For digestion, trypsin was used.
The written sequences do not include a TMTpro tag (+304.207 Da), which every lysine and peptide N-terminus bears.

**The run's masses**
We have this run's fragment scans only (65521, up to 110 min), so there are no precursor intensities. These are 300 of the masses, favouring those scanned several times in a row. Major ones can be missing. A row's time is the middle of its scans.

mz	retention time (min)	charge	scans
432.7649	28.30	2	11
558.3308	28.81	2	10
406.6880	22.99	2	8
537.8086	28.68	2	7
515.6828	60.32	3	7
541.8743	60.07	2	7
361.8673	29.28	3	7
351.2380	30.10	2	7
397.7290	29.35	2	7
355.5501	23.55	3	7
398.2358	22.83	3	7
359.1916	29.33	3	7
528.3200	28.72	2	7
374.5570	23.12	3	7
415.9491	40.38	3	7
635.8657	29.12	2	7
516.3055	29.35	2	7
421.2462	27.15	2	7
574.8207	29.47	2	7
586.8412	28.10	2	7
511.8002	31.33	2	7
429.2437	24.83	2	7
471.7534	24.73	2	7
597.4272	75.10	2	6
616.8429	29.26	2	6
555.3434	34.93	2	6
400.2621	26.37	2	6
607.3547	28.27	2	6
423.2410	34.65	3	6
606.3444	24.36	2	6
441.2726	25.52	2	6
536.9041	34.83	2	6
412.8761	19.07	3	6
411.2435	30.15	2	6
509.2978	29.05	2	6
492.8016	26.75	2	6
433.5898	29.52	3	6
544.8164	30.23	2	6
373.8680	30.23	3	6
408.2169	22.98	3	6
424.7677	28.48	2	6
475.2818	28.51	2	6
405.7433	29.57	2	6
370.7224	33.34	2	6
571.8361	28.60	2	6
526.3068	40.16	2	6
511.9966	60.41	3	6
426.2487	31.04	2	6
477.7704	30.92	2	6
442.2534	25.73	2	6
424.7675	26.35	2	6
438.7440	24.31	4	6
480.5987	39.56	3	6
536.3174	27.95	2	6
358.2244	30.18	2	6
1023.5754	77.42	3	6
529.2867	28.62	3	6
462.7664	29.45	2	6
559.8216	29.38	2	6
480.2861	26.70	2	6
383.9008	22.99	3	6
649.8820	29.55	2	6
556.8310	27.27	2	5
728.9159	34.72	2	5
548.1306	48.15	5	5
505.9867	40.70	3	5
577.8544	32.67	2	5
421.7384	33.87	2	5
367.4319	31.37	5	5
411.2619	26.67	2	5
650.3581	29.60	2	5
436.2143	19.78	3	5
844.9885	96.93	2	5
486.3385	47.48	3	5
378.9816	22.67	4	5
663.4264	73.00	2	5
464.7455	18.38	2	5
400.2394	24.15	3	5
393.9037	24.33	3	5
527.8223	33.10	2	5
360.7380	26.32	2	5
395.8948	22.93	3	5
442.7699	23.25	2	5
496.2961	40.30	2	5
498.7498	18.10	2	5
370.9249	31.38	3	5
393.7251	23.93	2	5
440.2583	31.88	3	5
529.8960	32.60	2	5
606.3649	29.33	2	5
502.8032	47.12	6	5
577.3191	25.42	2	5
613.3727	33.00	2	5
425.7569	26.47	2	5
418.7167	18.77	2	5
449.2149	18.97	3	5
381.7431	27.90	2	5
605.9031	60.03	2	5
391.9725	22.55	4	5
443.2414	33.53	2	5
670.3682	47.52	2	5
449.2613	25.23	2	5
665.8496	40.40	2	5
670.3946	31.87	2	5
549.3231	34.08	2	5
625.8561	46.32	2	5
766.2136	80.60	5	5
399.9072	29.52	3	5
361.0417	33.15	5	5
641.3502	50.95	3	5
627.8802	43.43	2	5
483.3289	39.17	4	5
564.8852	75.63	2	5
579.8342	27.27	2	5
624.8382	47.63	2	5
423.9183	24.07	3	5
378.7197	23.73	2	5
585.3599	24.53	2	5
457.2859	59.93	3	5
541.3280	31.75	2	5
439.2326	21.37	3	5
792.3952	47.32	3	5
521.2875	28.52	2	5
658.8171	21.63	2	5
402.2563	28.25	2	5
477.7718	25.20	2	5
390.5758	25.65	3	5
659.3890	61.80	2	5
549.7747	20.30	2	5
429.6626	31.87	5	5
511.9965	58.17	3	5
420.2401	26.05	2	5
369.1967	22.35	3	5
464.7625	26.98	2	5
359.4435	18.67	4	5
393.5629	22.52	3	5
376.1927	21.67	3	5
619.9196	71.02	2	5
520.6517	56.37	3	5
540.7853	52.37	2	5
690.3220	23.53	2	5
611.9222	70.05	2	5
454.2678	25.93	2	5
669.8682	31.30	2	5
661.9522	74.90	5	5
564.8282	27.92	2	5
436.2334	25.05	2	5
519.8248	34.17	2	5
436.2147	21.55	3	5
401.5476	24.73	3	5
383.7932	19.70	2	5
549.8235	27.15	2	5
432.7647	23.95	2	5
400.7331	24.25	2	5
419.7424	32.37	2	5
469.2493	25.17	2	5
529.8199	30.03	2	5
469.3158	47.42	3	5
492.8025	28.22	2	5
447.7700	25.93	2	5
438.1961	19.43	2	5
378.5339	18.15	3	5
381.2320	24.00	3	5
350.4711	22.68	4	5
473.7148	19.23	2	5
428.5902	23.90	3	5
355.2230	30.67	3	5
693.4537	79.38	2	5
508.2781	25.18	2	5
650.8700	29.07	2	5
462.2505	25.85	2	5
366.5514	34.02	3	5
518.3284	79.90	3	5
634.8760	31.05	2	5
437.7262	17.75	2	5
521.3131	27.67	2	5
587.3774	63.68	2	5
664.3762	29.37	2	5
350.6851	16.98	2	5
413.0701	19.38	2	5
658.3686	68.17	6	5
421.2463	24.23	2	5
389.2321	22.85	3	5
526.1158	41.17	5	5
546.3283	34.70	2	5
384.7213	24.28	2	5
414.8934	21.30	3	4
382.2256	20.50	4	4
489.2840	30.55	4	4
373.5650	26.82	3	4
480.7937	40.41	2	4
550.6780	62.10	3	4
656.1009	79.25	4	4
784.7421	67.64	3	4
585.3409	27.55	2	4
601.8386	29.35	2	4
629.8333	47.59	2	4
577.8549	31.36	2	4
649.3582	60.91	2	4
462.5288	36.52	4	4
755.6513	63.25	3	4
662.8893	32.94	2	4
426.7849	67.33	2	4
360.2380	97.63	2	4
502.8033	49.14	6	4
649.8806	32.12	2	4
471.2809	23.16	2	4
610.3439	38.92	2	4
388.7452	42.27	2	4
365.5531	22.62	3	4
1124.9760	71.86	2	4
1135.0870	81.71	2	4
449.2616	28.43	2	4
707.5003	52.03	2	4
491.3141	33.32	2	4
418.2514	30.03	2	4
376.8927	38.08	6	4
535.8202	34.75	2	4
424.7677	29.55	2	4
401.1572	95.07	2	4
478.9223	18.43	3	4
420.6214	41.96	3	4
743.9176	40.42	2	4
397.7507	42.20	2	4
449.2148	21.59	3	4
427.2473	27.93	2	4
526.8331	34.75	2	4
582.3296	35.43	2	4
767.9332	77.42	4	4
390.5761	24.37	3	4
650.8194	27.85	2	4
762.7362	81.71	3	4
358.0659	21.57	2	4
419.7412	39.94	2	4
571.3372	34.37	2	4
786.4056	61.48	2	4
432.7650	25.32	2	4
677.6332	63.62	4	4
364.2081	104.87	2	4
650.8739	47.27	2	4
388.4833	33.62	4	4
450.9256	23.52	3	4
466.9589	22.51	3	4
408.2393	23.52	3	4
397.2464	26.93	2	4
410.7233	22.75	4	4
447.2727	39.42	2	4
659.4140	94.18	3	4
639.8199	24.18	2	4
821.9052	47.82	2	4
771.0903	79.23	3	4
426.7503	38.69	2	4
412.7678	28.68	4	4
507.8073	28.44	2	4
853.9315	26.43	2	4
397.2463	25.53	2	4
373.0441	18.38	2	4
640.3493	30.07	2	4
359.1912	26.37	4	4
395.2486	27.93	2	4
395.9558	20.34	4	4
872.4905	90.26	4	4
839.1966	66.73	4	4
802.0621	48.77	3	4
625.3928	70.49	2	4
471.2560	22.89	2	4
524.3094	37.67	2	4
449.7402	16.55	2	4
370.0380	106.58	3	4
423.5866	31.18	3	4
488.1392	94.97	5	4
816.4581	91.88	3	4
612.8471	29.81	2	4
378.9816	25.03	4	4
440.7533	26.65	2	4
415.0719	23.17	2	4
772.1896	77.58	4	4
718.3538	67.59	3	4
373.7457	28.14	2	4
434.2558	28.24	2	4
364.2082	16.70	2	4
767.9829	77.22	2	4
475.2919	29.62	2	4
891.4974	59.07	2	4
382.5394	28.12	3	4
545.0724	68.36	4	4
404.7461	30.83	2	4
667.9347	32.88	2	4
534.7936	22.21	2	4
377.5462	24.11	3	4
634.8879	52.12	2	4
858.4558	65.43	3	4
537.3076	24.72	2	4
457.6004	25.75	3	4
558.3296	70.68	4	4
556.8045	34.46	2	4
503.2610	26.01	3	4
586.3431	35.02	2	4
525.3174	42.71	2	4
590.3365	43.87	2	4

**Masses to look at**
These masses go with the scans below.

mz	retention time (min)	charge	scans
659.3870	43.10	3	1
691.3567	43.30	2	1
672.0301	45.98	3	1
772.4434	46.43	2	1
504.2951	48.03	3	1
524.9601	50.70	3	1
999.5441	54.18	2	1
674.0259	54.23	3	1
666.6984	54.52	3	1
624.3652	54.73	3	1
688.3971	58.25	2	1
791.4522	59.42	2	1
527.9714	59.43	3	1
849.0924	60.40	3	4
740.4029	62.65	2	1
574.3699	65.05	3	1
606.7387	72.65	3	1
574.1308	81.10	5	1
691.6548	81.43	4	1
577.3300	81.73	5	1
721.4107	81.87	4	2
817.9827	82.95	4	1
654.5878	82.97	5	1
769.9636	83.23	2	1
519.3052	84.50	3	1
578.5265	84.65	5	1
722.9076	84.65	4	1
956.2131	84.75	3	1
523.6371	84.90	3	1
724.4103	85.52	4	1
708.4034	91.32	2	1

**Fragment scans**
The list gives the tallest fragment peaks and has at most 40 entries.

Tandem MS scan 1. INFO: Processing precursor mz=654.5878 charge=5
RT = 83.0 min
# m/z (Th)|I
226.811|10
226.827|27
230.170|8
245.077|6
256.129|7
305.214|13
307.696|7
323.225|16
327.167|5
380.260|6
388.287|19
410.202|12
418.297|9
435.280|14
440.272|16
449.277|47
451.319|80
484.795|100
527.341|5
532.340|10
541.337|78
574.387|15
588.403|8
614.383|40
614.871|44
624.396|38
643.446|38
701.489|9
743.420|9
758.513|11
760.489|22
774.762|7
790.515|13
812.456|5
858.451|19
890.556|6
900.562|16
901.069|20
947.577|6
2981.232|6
Peaks accounted for: y1 +K (451.319), y2 +Y (614.383), y2(2+) (307.696), y3 +E (743.420), y4 +D (858.451), b5 (760.489), b6(2+) +H (449.277), b7(2+) +A (484.795), b8(2+) +L (541.337), b9(2+) +F (614.871), b12(3+) +PIK (624.396), b6-H2O(2+) (440.272), internal DE (245.077), internal PGT (256.129), internal PGTA (327.167), internal PIK (643.446), internal FPIK (790.515), intact tag (305.214)
Call: ALLASHALFPIKPGTATIDEYK
Confidence: high, 90%

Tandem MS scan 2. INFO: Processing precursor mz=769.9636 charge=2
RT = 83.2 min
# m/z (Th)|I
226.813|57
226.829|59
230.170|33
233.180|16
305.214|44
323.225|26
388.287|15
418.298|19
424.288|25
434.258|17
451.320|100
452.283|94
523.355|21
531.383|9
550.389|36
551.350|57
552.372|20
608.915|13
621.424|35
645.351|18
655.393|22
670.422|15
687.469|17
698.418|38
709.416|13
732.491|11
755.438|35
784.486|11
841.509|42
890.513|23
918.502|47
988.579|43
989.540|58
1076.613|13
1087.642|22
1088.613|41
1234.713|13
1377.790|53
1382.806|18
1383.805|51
Peaks accounted for: y1 +K (451.320), y2 +V (550.389), y3 +A (621.424), y4 +Y (784.486), y5 +G (841.509), y6 +F (988.579), y7 +V (1087.642), b1 +F (452.283), b2 +V (551.350), b3 +F (698.418), b4 +G (755.438), b5 +Y (918.502), b6 +A (989.540), b7 +V (1088.613), a1 (424.288), a2 (523.355), a3 (670.422), a5 (890.513), intact tag (305.214)
Call: FVFGYAVK
Confidence: very high, 99%

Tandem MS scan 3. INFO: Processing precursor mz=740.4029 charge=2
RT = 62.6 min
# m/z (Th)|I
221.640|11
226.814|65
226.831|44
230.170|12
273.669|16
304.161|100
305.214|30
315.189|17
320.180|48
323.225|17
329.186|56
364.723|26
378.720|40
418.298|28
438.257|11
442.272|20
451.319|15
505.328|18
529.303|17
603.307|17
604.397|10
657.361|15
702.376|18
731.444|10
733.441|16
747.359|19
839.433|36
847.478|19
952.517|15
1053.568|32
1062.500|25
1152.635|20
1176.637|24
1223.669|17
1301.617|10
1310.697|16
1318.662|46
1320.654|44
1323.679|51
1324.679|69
Peaks accounted for: y2 +ER (304.161), y6 (747.359), y9 +SVE (1062.500), b1 +L (418.298), b2 +S (505.328), b3 +V (604.397), b4 +E (733.441), b5 +N (847.478), b8 +LTD (1176.637), intact tag (305.214)
Call: LSVENLTDER
Confidence: very high, 99%

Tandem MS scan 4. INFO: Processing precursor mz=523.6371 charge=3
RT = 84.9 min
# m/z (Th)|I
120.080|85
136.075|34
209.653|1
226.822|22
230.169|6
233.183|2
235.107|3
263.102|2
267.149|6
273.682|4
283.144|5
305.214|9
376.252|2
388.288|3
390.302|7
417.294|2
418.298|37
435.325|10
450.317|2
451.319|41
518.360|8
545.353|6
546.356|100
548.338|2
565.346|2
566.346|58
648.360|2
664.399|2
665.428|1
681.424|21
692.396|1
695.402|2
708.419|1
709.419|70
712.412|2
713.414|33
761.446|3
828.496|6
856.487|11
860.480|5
Peaks accounted for: y1 +K (451.319), y2 +D (566.346), y3 +F (713.414), y4 +F (860.480), b1 +L (418.298), b2 +Q (546.356), b3 +Y (709.419), b4 +F (856.487), y2-H2O (548.338), y3-H2O (695.402), b3-NH3 (692.396), a1 (390.302), a2 (518.360), a3 (681.424), a4 (828.496), internal FD-CO (235.107), internal FD (263.102), immonium F (120.080), immonium Y (136.075), intact tag (305.214)
Call: LQYFFDK
Confidence: very high, 99%

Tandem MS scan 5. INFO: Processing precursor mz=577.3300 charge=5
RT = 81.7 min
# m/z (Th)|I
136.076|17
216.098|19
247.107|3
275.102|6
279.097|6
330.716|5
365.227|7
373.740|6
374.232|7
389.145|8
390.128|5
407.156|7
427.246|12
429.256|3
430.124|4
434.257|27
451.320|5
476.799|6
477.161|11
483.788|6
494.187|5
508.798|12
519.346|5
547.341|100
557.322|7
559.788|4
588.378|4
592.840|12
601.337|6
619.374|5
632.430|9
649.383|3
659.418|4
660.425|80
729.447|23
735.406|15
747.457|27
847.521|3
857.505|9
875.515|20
Peaks accounted for: y1 +K (451.320), y2 +H (588.378), y3 +A (659.418), y6(2+) +PM(ox)L (508.798), y8(2+) +GQ (601.337), b3 +TNV (619.374), b5(2+) +PH (427.246), b6(2+) +I (483.788), b7(2+) +F (557.322), b8(2+) +A (592.840), b9(2+) +I (649.383), b11(2+) +GD (735.406), y6-CH4SO(2+) (476.799)
Call: TNVPHIFAIGDIVGQPM(ox)LAHK
Confidence: very high, 99%

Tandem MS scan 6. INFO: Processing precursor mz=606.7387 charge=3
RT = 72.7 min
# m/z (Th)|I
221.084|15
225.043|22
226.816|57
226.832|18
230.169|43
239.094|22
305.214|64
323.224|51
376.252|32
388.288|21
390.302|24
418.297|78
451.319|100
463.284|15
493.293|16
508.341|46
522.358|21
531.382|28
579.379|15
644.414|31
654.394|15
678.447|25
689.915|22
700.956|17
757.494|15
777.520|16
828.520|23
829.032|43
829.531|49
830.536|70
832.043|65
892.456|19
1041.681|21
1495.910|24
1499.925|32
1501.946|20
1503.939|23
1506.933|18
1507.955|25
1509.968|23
Peaks accounted for: y1 +K (451.319), y4 +GTK (1041.681), y6(2+) +FV (644.414), y7(2+) +I (700.956), b1 +L (418.297), b2 +I (531.382), b3 +F (678.447), b4 +V (777.520), a1 (390.302), intact tag (305.214)
Call: LIFVGTKK
Confidence: very high, 98%

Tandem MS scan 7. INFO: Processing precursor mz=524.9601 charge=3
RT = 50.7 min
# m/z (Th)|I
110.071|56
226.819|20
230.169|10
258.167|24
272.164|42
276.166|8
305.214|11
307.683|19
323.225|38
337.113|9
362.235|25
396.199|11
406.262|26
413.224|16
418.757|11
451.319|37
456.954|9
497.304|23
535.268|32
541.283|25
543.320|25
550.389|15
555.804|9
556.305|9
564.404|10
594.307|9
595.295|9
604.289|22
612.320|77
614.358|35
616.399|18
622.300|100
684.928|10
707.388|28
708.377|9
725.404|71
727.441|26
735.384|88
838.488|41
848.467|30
Peaks accounted for: y2 +TR (276.166), y3 +H (413.224), y4 +Q (541.283), y5 +A (612.320), y6 +L (725.404), y7 +L (838.488), b2 +DD (535.268), b3 +S (622.300), b4 +I (735.384), b5 +L (848.467), y3-NH3 (396.199), y5-NH3 (595.295), y6-H2O (707.388), y6-NH3 (708.377), b3-H2O (604.289), a3 (594.307), immonium H (110.071), intact tag (305.214)
Call: DDSILLAQHTR
Confidence: very high, 99%

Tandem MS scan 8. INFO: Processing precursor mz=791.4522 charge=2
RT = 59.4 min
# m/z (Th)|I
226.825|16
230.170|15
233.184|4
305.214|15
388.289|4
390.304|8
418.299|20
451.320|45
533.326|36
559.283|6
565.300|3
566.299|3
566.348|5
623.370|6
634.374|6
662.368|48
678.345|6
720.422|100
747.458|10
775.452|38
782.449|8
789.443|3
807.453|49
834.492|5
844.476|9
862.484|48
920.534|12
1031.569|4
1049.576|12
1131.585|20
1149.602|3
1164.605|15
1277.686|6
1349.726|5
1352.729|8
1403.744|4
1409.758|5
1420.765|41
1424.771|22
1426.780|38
Peaks accounted for: y1 +K (451.320), y2 +D (566.348), y3 +G (623.370), y4 +P (720.422), y5 +S (807.453), y6 +I (920.534), y7 +E (1049.576), y8 +D (1164.605), b1 +L (418.299), b2 +D (533.326), b3 +E (662.368), b4 +I (775.452), b5 +S (862.484), b8 +PGD (1131.585), y5-H2O (789.443), y7-H2O (1031.569), b5-H2O (844.476), a1 (390.304), a3 (634.374), a4 (747.458), a5 (834.492), precursor-H2O(2+) (782.449), intact tag (305.214)
Call: LDEISPGDK
Confidence: very high, 99%

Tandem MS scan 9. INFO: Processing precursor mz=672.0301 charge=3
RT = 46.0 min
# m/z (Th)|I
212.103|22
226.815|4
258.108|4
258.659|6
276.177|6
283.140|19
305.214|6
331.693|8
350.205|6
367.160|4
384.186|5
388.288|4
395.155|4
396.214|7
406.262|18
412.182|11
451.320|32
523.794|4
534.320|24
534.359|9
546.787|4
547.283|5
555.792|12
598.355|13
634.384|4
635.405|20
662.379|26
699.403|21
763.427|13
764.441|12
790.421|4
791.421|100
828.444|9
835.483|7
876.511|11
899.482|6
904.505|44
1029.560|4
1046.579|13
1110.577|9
Peaks accounted for: y1 +K (451.320), y2 +M(ox) (598.355), y3 +T (699.403), y3(2+) (350.205), y4 +E (828.444), y5 +A (899.482), y7 +PN (1110.577), y7(2+) (555.792), b1 +T (406.262), b2 +Q (534.320), b3 +Q (662.379), b4 +E (791.421), b5 +I (904.505), y2-CH4SO (534.359), y3-CH4SO (635.405), y5-CH4SO (835.483), y7-CH4SO (1046.579), y7-CH4SO(2+) (523.794), y7-H2O(2+) (546.787), y7-NH3(2+) (547.283), a3 (634.384), a4 (763.427), a5 (876.511), internal PN (212.103), internal QE (258.108), internal PNA (283.140), internal PNAE (412.182), intact tag (305.214)
Call: TQQEIPNAETM(ox)K
Confidence: very high, 99%

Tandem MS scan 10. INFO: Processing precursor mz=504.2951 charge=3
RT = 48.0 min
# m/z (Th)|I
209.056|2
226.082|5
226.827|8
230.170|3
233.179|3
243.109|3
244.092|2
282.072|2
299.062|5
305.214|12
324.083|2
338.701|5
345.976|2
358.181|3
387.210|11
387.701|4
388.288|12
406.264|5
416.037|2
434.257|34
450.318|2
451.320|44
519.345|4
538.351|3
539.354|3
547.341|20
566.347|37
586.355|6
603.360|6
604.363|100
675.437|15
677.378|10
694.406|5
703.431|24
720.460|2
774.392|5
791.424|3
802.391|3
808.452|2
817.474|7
Peaks accounted for: y1 +K (451.320), y2 +D (566.347), y3 +Q (694.406), y4 +N (808.452), b1 +E (434.257), b2 +L (547.341), b3 +G (604.363), b4 +V (703.431), b5 +N (817.474), y3-NH3 (677.378), y3-H2O(2+) (338.701), y4-NH3 (791.424), b3-H2O (586.355), a1 (406.264), a2 (519.345), a4 (675.437), internal NQ (243.109), internal QD (244.092), intact tag (305.214)
Call: ELGVNQDK
Confidence: very high, 99%

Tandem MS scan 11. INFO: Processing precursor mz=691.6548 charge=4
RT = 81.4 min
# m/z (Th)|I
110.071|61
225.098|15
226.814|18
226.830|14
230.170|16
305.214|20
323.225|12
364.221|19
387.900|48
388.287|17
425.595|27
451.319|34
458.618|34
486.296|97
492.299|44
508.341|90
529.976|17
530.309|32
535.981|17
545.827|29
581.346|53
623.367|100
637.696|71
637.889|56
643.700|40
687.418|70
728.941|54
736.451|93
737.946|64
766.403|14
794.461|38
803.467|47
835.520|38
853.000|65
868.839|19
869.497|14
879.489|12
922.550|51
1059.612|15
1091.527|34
Peaks accounted for: y1 +K (451.319), y2 +G (508.341), y3 +D (623.367), y4 +I (736.451), y5 +V (835.520), y6 +S (922.550), y7 +H (1059.612), y7(2+) (530.309), b4(2+) (545.827), b4(3+) (364.221), b5(2+) +A (581.346), b5(3+) (387.900), b6(2+) +I (637.889), b6(3+) (425.595), b7(2+) +V (687.418), b7(3+) (458.618), b8(2+) +T (737.946), b8(3+) (492.299), b9(2+) +M (803.467), b9(3+) (535.981), b10(2+) +V (853.000), b12(3+) +HS (643.700), b8-H2O(2+) (728.941), b9-H2O(2+) (794.461), internal HS (225.098), immonium H (110.071), intact tag (305.214)
Call: DKTHAIVTMVHSVIDGK
Confidence: very high, 99%

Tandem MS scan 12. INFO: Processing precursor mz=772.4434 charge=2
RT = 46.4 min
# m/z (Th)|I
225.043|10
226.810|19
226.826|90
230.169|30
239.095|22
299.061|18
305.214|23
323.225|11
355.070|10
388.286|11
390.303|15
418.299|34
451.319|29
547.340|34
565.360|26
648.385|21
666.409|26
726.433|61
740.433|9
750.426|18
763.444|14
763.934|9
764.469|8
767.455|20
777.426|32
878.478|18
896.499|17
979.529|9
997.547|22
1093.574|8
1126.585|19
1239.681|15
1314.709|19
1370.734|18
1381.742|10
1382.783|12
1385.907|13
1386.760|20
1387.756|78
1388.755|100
Peaks accounted for: y1 +K (451.319), y2 +N (565.360), y3 +T (666.409), y4 +T (767.455), y5 +E (896.499), y6 +T (997.547), y7 +Q(deam) (1126.585), b1 +L (418.299), b2 +Q(deam) (547.340), b3 +T (648.385), b4 +E (777.426), b5 +T (878.478), b6 +T (979.529), b7 +N (1093.574), y4-NH3 (750.426), a1 (390.303), precursor-H2O(2+) (763.444), precursor-NH3(2+) (763.934), intact tag (305.214)
Call: LQ(deam)TETTNK
Confidence: very high, 99%

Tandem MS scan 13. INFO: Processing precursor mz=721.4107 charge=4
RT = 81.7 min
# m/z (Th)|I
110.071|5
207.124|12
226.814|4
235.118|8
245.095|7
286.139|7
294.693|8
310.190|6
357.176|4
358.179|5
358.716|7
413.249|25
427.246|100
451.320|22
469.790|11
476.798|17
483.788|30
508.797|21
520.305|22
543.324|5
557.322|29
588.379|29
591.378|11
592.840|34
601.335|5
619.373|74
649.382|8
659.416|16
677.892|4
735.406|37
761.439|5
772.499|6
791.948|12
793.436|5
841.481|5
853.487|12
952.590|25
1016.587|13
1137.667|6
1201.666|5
The same neutral mass as scan 5, at another charge and at about the same time. Shared peaks include that scan's b8(2+), b9(2+), b11(2+), y1, y2, y3, y6(2+) and y8(2+).
Peaks accounted for: y1 +K (451.320), y2 +H (588.379), y2(2+) (294.693), y3 +A (659.416), y4 +L (772.499), y6 +PM(ox) (1016.587), y6(2+) (508.797), y8 +GQ (1201.666), y8(2+) (601.335), y12(2+) (793.436), b2 +TN (520.305), b3 +V (619.373), b5 +PH (853.487), b5(2+) (427.246), b6(2+) +I (483.788), b7(2+) +F (557.322), b8(2+) +A (592.840), b9(2+) +I (649.382), b10(2+) +G (677.892), b11(2+) +D (735.406), b12(2+) +I (791.948), b13(2+) +V (841.481), y6-CH4SO (952.590), y6-CH4SO(2+) (476.798), y8-CH4SO (1137.667), y12-CH4SO(2+) (761.439), a3 (591.378), internal PH-CO (207.124), internal PH (235.118), internal PM(ox) (245.095), internal IGD (286.139), internal AIGD (357.176), internal PM(ox)L (358.179), immonium H (110.071)
Call: TNVPHIFAIGDIVGQPM(ox)LAHK
Confidence: very high, 99%

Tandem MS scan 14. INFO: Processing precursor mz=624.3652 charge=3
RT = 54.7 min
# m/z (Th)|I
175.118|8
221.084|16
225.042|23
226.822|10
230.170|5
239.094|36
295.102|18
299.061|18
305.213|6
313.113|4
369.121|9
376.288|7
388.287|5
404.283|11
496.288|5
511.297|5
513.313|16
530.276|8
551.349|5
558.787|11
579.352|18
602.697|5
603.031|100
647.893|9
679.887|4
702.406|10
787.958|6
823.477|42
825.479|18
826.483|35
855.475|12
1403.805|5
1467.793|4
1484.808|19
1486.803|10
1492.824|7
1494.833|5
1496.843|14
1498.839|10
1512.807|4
Peaks accounted for: y1 +R (175.118), y5 (513.313), y10 (1467.793), b1 +V (404.283), b2 +F (551.349), b6(2+) (679.887), y5-NH3 (496.288), y10-CH4SO (1403.805), b8-H2O (1494.833), a1 (376.288), precursor-CH4SO(3+) (603.031), intact tag (305.213)
Call: VFNM(ox)NKPGALR
Confidence: high, 90%

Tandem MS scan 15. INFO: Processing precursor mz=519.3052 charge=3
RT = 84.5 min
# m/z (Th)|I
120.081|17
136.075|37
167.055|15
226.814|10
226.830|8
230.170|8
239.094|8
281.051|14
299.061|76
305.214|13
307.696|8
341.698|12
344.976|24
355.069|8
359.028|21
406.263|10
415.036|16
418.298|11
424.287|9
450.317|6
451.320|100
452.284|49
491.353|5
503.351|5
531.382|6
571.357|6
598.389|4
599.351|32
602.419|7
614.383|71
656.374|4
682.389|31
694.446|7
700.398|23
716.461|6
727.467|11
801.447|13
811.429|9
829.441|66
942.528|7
Peaks accounted for: y1 +K (451.320), y2 +Y (614.383), y2(2+) (307.696), y3 +L (727.467), b1 +F (452.284), b2 +F (599.351), b3 +T (700.398), b4 +E (829.441), b5 +L (942.528), b3-H2O (682.389), b4-H2O (811.429), a1 (424.287), a2 (571.357), a4 (801.447), immonium F (120.081), immonium Y (136.075), intact tag (305.214)
Call: FFTELYK
Confidence: very high, 99%

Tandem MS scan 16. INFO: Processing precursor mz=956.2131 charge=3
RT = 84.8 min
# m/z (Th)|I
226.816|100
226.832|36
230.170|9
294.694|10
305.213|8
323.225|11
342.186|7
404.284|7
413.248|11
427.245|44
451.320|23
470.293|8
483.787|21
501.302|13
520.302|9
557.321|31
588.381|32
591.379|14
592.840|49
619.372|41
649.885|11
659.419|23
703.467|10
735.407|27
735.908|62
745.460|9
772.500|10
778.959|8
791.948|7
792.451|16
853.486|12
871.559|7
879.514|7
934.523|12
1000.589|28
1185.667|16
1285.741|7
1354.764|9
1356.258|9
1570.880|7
Compared with scan 5, the neutral mass is about 16.00 Da lighter. Shared peaks include that scan's b5(2+), b6(2+), b7(2+), b8(2+), b11(2+), y1, y2 and y3.
Peaks accounted for: y1 +K (451.320), y2 +H (588.381), y2(2+) (294.694), y3 +A (659.419), y4 +L (772.500), y6 +PM (1000.589), y8 +GQ (1185.667), b2 +TN (520.302), b3 +V (619.372), b5 +PH (853.486), b5(2+) (427.245), b6(2+) +I (483.787), b7(2+) +F (557.321), b8(2+) +A (592.840), b10 +IG (1354.764), b11(2+) +D (735.407), b12(2+) +I (791.948), a3 (591.379), internal PML (342.186), intact tag (305.213)
Call: TNVPHIFAIGDIVGQPMLAHK
Confidence: very high, 99%

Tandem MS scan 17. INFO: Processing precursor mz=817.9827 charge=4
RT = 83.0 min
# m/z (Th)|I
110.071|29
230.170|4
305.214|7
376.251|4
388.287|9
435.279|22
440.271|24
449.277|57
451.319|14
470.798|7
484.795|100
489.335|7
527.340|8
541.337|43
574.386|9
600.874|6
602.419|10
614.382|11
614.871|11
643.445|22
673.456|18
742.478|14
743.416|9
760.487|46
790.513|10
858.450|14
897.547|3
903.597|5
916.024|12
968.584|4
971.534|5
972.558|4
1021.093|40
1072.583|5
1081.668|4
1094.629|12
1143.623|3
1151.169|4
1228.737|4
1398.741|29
Same neutral mass as scan 1, at another charge and at about the same time. Recurring here: that scan's b5, b6(2+), b7(2+), b8(2+), b9(2+), y1, y2 and y4.
Peaks accounted for: y1 +K (451.319), y2 +Y (614.382), y4 +DE (858.450), y5 +I (971.534), y6 +T (1072.583), y7 +A (1143.623), y10 +PGT (1398.741), y11(2+) +K (916.024), y12(2+) +I (972.558), y13(2+) +P (1021.093), y14(2+) +F (1094.629), y15(2+) +L (1151.169), b1 +A (376.251), b2 +L (489.335), b3 +L (602.419), b4 +A (673.456), b5 +S (760.487), b6 +H (897.547), b6(2+) (449.277), b7 +A (968.584), b7(2+) (484.795), b8 +L (1081.668), b8(2+) (541.337), b9 +F (1228.737), b9(2+) (614.871), b5-H2O (742.478), b6-H2O(2+) (440.271), internal PIK (643.445), internal FPIK (790.513), immonium H (110.071), intact tag (305.214)
Call: ALLASHALFPIKPGTATIDEYK
Confidence: very high, 99%

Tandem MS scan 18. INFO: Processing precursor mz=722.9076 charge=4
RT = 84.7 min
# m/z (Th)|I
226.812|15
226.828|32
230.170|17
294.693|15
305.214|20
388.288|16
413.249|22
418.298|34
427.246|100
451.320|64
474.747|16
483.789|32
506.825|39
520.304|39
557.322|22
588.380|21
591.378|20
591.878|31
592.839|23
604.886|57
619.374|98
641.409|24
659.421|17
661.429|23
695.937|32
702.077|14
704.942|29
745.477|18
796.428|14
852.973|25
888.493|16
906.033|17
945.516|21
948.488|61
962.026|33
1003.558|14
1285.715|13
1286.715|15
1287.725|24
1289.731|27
Relative to scan 16, this peptide measures about 21.98 Da heavier. Shared peaks include scan 16's b5(2+), b6(2+), b7(2+), b8(2+), y1, y2, y2(2+) and y3.
Peaks accounted for: y1 +K (451.320), y2 +H (588.380), y2(2+) (294.693), y3 +A (659.421), y12(2+) (796.428), y13(2+) +I (852.973), y14(2+) +A (888.493), y15(2+) +F (962.026), b2 +TN (520.304), b3 +V (619.374), b5(2+) +PH (427.246), b6(2+) +I (483.789), b7(2+) +F (557.322), b8(2+) +A (592.839), y3-H2O (641.409), a3 (591.378), intact tag (305.214)
Call: TNVPHIFAIGDIVGQPMLAHK with a sodium ion in place of a proton (+21.982 Da); the site is not settled
Confidence: high, 90%

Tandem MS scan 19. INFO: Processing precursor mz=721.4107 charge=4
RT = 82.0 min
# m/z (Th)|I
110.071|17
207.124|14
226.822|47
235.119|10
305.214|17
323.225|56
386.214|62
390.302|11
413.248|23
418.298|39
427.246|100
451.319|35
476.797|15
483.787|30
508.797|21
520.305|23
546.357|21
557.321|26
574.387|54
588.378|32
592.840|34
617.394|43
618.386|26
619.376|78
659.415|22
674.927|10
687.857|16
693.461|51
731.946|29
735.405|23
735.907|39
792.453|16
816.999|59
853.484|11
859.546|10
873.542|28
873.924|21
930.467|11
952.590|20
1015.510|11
The same precursor as scan 13 and at about the same time. Shared peaks include that scan's b6(2+), b7(2+), b8(2+), b11(2+), y1, y2, y3 and y6(2+).
Peaks accounted for: y1 +K (451.319), y2 +H (588.378), y3 +A (659.415), y6(2+) +PM(ox)L (508.797), b2 +TN (520.305), b3 +V (619.376), b5 +PH (853.484), b5(2+) (427.246), b6(2+) +I (483.787), b7(2+) +F (557.321), b8(2+) +A (592.840), b11(2+) +IGD (735.405), y6-CH4SO (952.590), y6-CH4SO(2+) (476.797), immonium H (110.071), intact tag (305.214), b11(2+)+i (735.907)
Call: TNVPHIFAIGDIVGQPM(ox)LAHK
Confidence: very high, 99%

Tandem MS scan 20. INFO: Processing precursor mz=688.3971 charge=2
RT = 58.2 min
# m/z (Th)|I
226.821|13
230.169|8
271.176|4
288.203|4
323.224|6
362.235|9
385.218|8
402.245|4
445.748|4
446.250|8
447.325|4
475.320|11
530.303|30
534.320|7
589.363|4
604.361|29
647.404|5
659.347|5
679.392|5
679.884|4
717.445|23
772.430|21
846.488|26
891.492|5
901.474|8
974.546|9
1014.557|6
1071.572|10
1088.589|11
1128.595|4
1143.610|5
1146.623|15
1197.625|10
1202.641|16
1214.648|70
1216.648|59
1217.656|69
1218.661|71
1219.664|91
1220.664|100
Peaks accounted for: y2 +LR (288.203), y3 +N (402.245), y4 +Q (530.303), y5 +E (659.347), y6 +L (772.430), y7 +E (901.474), y8 +I (1014.557), b1 +G (362.235), b2 +I (475.320), b3 +E (604.361), b4 +L (717.445), b5 +E (846.488), b6 +Q (974.546), b7 +N (1088.589), y2-NH3 (271.176), y3-NH3 (385.218), b7-NH3 (1071.572), a2 (447.325), precursor-H2O(2+) (679.392), precursor-NH3(2+) (679.884)
Call: GIELEQNLR
Confidence: very high, 99%

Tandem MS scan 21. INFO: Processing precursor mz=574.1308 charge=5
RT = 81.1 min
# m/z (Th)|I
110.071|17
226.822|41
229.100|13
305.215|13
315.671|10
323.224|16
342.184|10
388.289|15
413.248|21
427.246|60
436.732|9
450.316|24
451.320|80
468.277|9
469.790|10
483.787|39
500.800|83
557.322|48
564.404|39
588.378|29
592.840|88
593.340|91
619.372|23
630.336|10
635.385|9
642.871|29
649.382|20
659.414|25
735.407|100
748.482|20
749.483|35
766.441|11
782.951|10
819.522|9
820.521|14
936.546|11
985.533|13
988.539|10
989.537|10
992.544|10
The same neutral mass as scan 16, in a different charge state, but 4 min earlier. The peaks in common include that scan's b5(2+), b6(2+), b7(2+), b8(2+), b11(2+), y1, y2 and y3.
Peaks accounted for: y1 +K (451.320), y2 +H (588.378), y3 +A (659.414), y6(2+) +PML (500.800), y8(2+) +GQ (593.340), y9(2+) +V (642.871), b3 +TNV (619.372), b5(2+) +PH (427.246), b6(2+) +I (483.787), b7(2+) +F (557.322), b8(2+) +A (592.840), b9(2+) +I (649.382), b11(2+) +GD (735.407), internal PM (229.100), internal PML (342.184), immonium H (110.071), intact tag (305.215)
Call: TNVPHIFAIGDIVGQPMLAHK
Confidence: very high, 99%

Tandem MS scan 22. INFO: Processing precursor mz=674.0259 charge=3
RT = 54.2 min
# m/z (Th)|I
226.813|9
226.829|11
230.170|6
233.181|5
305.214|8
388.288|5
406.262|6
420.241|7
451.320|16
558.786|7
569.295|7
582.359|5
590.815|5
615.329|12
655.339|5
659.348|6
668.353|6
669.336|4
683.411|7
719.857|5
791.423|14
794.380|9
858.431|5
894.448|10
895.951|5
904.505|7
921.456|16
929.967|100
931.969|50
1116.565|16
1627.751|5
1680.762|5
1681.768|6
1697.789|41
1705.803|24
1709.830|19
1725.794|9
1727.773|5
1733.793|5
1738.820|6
Against scan 9, this peptide measures about 5.99 Da heavier. Shared peaks include scan 9's b1, b4, b5 and y1. Moved by the same mass, divided by the ion's charge: that scan's y7 to 1116.565, y7(2+) to 558.786.
Peaks accounted for: y1 +K (451.320), y2 +M (582.359), y3 +T (683.411), y7 (1116.565), y7(2+) (558.786), y8(2+) +I (615.329), b1 +T (406.262), b4 +QQE (791.423), b5 +I (904.505), precursor-NH3(3+) (668.353), intact tag (305.214)
Call: TQQEIPNAETMK and a sodium ion in place of a proton (+21.982 Da), position not fixed by the fragments
Confidence: high, 90%

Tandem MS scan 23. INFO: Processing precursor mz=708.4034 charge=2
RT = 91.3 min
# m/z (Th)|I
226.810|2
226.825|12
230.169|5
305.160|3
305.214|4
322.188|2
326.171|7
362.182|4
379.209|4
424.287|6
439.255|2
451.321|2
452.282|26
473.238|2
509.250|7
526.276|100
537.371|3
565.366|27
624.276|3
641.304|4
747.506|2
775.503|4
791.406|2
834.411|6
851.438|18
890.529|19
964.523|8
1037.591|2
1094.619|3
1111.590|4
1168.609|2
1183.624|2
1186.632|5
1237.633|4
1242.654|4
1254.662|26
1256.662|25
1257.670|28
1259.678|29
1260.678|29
Peaks accounted for: y2 +FR (322.188), y3 +G (379.209), y4 +F (526.276), y5 +D (641.304), y7 +PI (851.438), y8 +L (964.523), b1 +F (452.282), b2 +L (565.366), b4 +PI (775.503), b5 +D (890.529), b6 +F (1037.591), b7 +G (1094.619), y2-NH3 (305.160), y3-NH3 (362.182), y4-NH3 (509.250), y5-NH3 (624.276), y7-NH3 (834.411), a1 (424.287), a2 (537.371), a4 (747.506), internal PID (326.171), internal LPID (439.255), internal PIDF (473.238), intact tag (305.214)
Call: FLPIDFGFR
Confidence: very high, 99%

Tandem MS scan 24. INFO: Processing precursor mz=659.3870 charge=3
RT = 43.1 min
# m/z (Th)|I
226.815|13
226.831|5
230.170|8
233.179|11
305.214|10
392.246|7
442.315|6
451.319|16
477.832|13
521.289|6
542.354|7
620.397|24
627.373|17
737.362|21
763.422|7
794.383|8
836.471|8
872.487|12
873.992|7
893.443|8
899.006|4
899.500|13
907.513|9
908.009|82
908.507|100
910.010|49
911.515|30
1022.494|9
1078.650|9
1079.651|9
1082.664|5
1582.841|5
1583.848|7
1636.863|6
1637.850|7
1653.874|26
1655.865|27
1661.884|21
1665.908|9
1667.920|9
Peaks accounted for: y1 +K (451.319), y2(2+) +K (442.315), y3(2+) +A (477.832), y4(2+) +E (542.354), y6(2+) +GV (620.397), b1 +S (392.246), b2 +E (521.289), b4 +TD (737.362), b5 +G (794.383), b7 +VE (1022.494), b9(2+) +AK (763.422), intact tag (305.214)
Call: SETDGVEAKK
Confidence: very high, 99%

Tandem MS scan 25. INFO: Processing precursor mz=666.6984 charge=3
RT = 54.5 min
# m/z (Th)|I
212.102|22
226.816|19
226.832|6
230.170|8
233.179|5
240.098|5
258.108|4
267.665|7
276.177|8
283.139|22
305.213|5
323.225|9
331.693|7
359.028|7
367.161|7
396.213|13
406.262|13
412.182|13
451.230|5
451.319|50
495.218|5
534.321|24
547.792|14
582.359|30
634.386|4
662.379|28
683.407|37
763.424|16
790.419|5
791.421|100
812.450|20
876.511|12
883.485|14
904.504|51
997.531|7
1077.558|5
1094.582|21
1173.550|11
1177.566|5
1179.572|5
Against scan 9, the neutral mass is about 16.00 Da lighter. Recurring here: scan 9's b1, b2, b3, b4, b5 and y1. Shifted by that mass: scan 9's y2 to 582.359, y3 to 683.407, y4 to 812.450, y5 to 883.485, y7 to 1094.582.
Peaks accounted for: y1 +K (451.319), y2 +M (582.359), y3 +T (683.407), y4 +E (812.450), y5 +A (883.485), y6 +N (997.531), y7 +P (1094.582), y7(2+) (547.792), b1 +T (406.262), b2 +Q (534.321), b3 +Q (662.379), b4 +E (791.421), b5 +I (904.504), y7-NH3 (1077.558), a3 (634.386), a4 (763.424), a5 (876.511), internal PN (212.102), internal QE-H2O (240.098), internal QE (258.108), internal PNA (283.139), internal PNAE (412.182), intact tag (305.213)
Call: TQQEIPNAETMK
Confidence: very high, 99%

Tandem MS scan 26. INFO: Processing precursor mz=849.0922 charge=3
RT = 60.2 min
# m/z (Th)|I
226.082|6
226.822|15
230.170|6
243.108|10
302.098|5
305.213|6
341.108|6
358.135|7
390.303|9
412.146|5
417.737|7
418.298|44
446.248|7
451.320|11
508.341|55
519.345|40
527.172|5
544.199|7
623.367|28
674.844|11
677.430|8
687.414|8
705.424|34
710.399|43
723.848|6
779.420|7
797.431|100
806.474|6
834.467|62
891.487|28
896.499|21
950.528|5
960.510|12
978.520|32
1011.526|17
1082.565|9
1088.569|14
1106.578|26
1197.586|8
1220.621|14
Peaks accounted for: y1 +K (451.320), y2 +G (508.341), y3 +D (623.367), y4 +S (710.399), y5 +S (797.431), y6 +V (896.499), y7 +D (1011.526), y8 +A (1082.565), y9 +D (1197.586), b1 +I (418.298), b2 +T (519.345), b3 +W (705.424), b4 +E (834.467), b5 +G (891.487), b6 +S (978.520), b7 +Q (1106.578), b8 +N (1220.621), y5-H2O (779.420), b3-H2O (687.414), b6-H2O (960.510), b7-H2O (1088.569), a1 (390.303), a3 (677.430), a4 (806.474), a6 (950.528), internal QN (243.108), internal DAD (302.098), internal NQD (358.135), intact tag (305.213)
Call: ITWEGSQNQDADVSSDGK
Confidence: very high, 99%

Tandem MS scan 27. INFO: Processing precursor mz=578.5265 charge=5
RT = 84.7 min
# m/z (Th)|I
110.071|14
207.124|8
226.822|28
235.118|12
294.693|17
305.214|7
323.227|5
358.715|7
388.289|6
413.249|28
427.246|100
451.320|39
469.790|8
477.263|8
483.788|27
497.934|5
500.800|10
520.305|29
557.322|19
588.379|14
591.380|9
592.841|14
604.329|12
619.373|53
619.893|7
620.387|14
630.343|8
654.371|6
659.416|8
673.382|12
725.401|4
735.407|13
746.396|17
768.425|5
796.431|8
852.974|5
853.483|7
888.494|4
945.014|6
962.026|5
The same neutral mass as scan 18, at another charge and at about the same time. Shared peaks include that scan's y1, y2, y2(2+), y3, y12(2+), y13(2+), y14(2+) and y15(2+).
Peaks accounted for: y1 +K (451.320), y2 +H (588.379), y2(2+) (294.693), y3 +A (659.416), y6(2+) +PML (500.800), y12(2+) (796.431), y13(2+) +I (852.974), y14(2+) +A (888.494), y15(2+) +F (962.026), b2 +TN (520.305), b3 +V (619.373), b5 +PH (853.483), b5(2+) (427.246), b6(2+) +I (483.788), b7(2+) +F (557.322), b8(2+) +A (592.841), b11(2+) +IGD(na) (746.396), b15(2+) (945.014), a3 (591.380), internal PH-CO (207.124), internal PH (235.118), immonium H (110.071), intact tag (305.214)
Call: TNVPHIFAIGDIVGQPMLAHK + a sodium ion in place of a proton (+21.982 Da) (site open)
Confidence: high, 90%

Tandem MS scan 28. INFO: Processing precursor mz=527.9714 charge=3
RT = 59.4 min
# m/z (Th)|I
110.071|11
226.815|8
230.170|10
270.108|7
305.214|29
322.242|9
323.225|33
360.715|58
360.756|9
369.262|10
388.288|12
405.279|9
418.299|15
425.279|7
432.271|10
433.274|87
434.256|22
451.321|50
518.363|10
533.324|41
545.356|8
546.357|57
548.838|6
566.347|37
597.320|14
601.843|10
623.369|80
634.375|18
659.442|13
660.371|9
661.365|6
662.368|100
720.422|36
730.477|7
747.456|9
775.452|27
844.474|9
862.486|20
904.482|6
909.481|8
The same neutral mass as scan 8, at another charge and at about the same time. Recurring here: scan 8's b2, b3, b4, b5, y1, y2, y3 and y4.
Peaks accounted for: y1 +K (451.321), y2 +D (566.347), y3 +G (623.369), y4 +P (720.422), y4(2+) (360.715), b1 +L (418.299), b2 +D (533.324), b3 +E (662.368), b4 +I (775.452), b5 +S (862.486), b5-H2O (844.474), a3 (634.375), a4 (747.456), internal PGD (270.108), intact tag (305.214)
Call: LDEISPGDK
Confidence: very high, 99%

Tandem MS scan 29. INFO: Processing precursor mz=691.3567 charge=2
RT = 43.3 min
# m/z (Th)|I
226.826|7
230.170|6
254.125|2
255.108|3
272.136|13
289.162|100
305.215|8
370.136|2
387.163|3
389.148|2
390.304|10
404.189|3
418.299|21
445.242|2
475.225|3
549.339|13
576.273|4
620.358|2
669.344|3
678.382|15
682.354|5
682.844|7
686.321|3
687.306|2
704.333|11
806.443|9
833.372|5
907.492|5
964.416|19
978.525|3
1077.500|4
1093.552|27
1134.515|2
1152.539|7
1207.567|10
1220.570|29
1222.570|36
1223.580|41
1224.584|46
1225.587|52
Peaks accounted for: y2 +NR (289.162), y3 +D (404.189), y4 +A (475.225), y5 +T (576.273), y6 +Q (704.333), y7 +E (833.372), y8 +M (964.416), b1 +I (418.299), b2 +M (549.339), b3 +E (678.382), b4 +Q (806.443), b5 +T (907.492), b6 +A (978.525), b7 +D (1093.552), y2-NH3 (272.136), y3-NH3 (387.163), y6-H2O (686.321), y6-NH3 (687.306), a1 (390.304), precursor-H2O(2+) (682.354), precursor-NH3(2+) (682.844), internal MEQ (389.148), intact tag (305.215)
Call: IMEQTADNR
Confidence: very high, 99%

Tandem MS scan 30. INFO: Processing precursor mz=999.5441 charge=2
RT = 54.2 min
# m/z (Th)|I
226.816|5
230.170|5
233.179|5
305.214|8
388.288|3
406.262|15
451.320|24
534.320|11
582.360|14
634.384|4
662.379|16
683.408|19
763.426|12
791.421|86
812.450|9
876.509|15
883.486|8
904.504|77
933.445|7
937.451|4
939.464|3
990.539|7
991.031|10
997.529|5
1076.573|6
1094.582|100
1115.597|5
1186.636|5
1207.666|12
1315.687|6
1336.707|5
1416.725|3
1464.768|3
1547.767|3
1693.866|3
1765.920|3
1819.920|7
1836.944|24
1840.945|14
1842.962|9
The same neutral mass as scan 25, in a different charge state and at about the same time. The peaks in common include that scan's b5, y1, y2, y3, y4, y5, y6 and y7.
Peaks accounted for: y1 +K (451.320), y2 +M (582.360), y3 +T (683.408), y4 +E (812.450), y5 +A (883.486), y6 +N (997.529), y7 +P (1094.582), y8 +I (1207.666), y9 +E (1336.707), y10 +Q (1464.768), b1 +T (406.262), b2 +Q (534.320), b3 +Q (662.379), b4 +E (791.421), b5 +I (904.504), b7 +PN (1115.597), b8 +A (1186.636), b9 +E (1315.687), b10 +T (1416.725), b11 +M (1547.767), y7-H2O (1076.573), a3 (634.384), a4 (763.426), a5 (876.509), precursor-H2O(2+) (990.539), precursor-NH3(2+) (991.031), intact tag (305.214)
Call: TQQEIPNAETMK
Confidence: very high, 99%

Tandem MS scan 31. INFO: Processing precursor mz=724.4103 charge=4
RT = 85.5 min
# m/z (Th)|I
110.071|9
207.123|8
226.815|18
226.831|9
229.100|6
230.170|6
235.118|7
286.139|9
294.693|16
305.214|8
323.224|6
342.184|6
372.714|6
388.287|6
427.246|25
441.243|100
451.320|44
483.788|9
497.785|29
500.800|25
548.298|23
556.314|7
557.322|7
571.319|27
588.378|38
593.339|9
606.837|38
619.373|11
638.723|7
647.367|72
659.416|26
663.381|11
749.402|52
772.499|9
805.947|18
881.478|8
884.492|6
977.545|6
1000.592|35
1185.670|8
Compared with scan 21, this peptide measures about 27.99 Da heavier. Recurring here: scan 21's y1, y2, y3, y6(2+) and y8(2+). Shifted by that mass, divided by the ion's charge: scan 21's b3 to 647.367, b5(2+) to 441.243, b6(2+) to 497.785, b7(2+) to 571.319, b8(2+) to 606.837.
Peaks accounted for: y1 +K (451.320), y2 +H (588.378), y2(2+) (294.693), y3 +A (659.416), y4 +L (772.499), y6 +PM (1000.592), y6(2+) (500.800), y8 +GQ (1185.670), y8(2+) (593.339), b2 +T(fo)N (548.298), b3 +V (647.367), b5 +PH (881.478), b5(2+) (441.243), b6(2+) +I (497.785), b7(2+) +F (571.319), b8(2+) +A (606.837), b9(2+) +I (663.381), b11(2+) +GD (749.402), b12(2+) +I (805.947), y7-NH3(2+) (556.314), b6-NH3 (977.545), a3 (619.373), internal PH-CO (207.123), internal PM (229.100), internal PH (235.118), internal IGD (286.139), internal PML (342.184), immonium H (110.071), intact tag (305.214)
Call: T(fo)NVPHIFAIGDIVGQPMLAHK
Confidence: high, 90%

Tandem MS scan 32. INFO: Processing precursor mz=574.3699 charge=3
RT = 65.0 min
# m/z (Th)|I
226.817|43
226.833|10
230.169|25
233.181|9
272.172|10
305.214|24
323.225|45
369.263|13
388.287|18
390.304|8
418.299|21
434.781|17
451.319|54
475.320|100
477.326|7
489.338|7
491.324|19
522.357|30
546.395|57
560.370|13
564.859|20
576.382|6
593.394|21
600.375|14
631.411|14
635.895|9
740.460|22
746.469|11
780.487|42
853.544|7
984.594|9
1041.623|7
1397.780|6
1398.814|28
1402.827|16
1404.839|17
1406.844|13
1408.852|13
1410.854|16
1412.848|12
Peaks accounted for: y1 +K (451.319), y2 +A (522.357), y3 +A (593.394), y4 +F (740.460), y5 +I (853.544), y6 +M (984.594), b1(2+) +K (369.263), b2(2+) +M (434.781), b3(2+) +I (491.324), b4(2+) +F (564.859), b5(2+) +A (600.375), b6(2+) +A (635.895), intact tag (305.214)
Call: KMIFAAK
Confidence: very high, 99%

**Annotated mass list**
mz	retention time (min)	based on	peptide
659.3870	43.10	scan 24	SETDGVEAKK
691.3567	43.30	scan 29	IMEQTADNR
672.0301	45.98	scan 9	TQQEIPNAETM(ox)K
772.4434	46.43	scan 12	LQ(deam)TETTNK
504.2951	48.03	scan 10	ELGVNQDK
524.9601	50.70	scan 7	DDSILLAQHTR
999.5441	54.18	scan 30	TQQEIPNAETMK
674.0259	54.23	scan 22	TQQEIPNAETMK plus a sodium ion in place of a proton (+21.982 Da), site not determined
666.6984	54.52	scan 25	TQQEIPNAETMK
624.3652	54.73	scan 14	VFNM(ox)NKPGALR
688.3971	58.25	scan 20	GIELEQNLR
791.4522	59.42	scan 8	LDEISPGDK
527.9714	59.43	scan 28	LDEISPGDK
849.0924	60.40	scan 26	ITWEGSQNQDADVSSDGK
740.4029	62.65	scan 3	LSVENLTDER
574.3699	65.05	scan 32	KMIFAAK
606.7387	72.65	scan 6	LIFVGTKK
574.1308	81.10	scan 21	TNVPHIFAIGDIVGQPMLAHK
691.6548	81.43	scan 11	DKTHAIVTMVHSVIDGK
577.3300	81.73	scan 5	TNVPHIFAIGDIVGQPM(ox)LAHK
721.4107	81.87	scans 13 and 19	TNVPHIFAIGDIVGQPM(ox)LAHK
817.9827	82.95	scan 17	ALLASHALFPIKPGTATIDEYK
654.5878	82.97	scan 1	ALLASHALFPIKPGTATIDEYK
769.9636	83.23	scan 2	FVFGYAVK
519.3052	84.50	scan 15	FFTELYK
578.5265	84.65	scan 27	TNVPHIFAIGDIVGQPMLAHK + a sodium ion in place of a proton (+21.982 Da) (site open)
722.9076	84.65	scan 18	TNVPHIFAIGDIVGQPMLAHK + a sodium ion in place of a proton (+21.982 Da) (site open)
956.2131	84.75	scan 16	TNVPHIFAIGDIVGQPMLAHK
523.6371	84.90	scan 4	LQYFFDK
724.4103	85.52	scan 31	T(fo)NVPHIFAIGDIVGQPMLAHK
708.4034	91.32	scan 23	FLPIDFGFR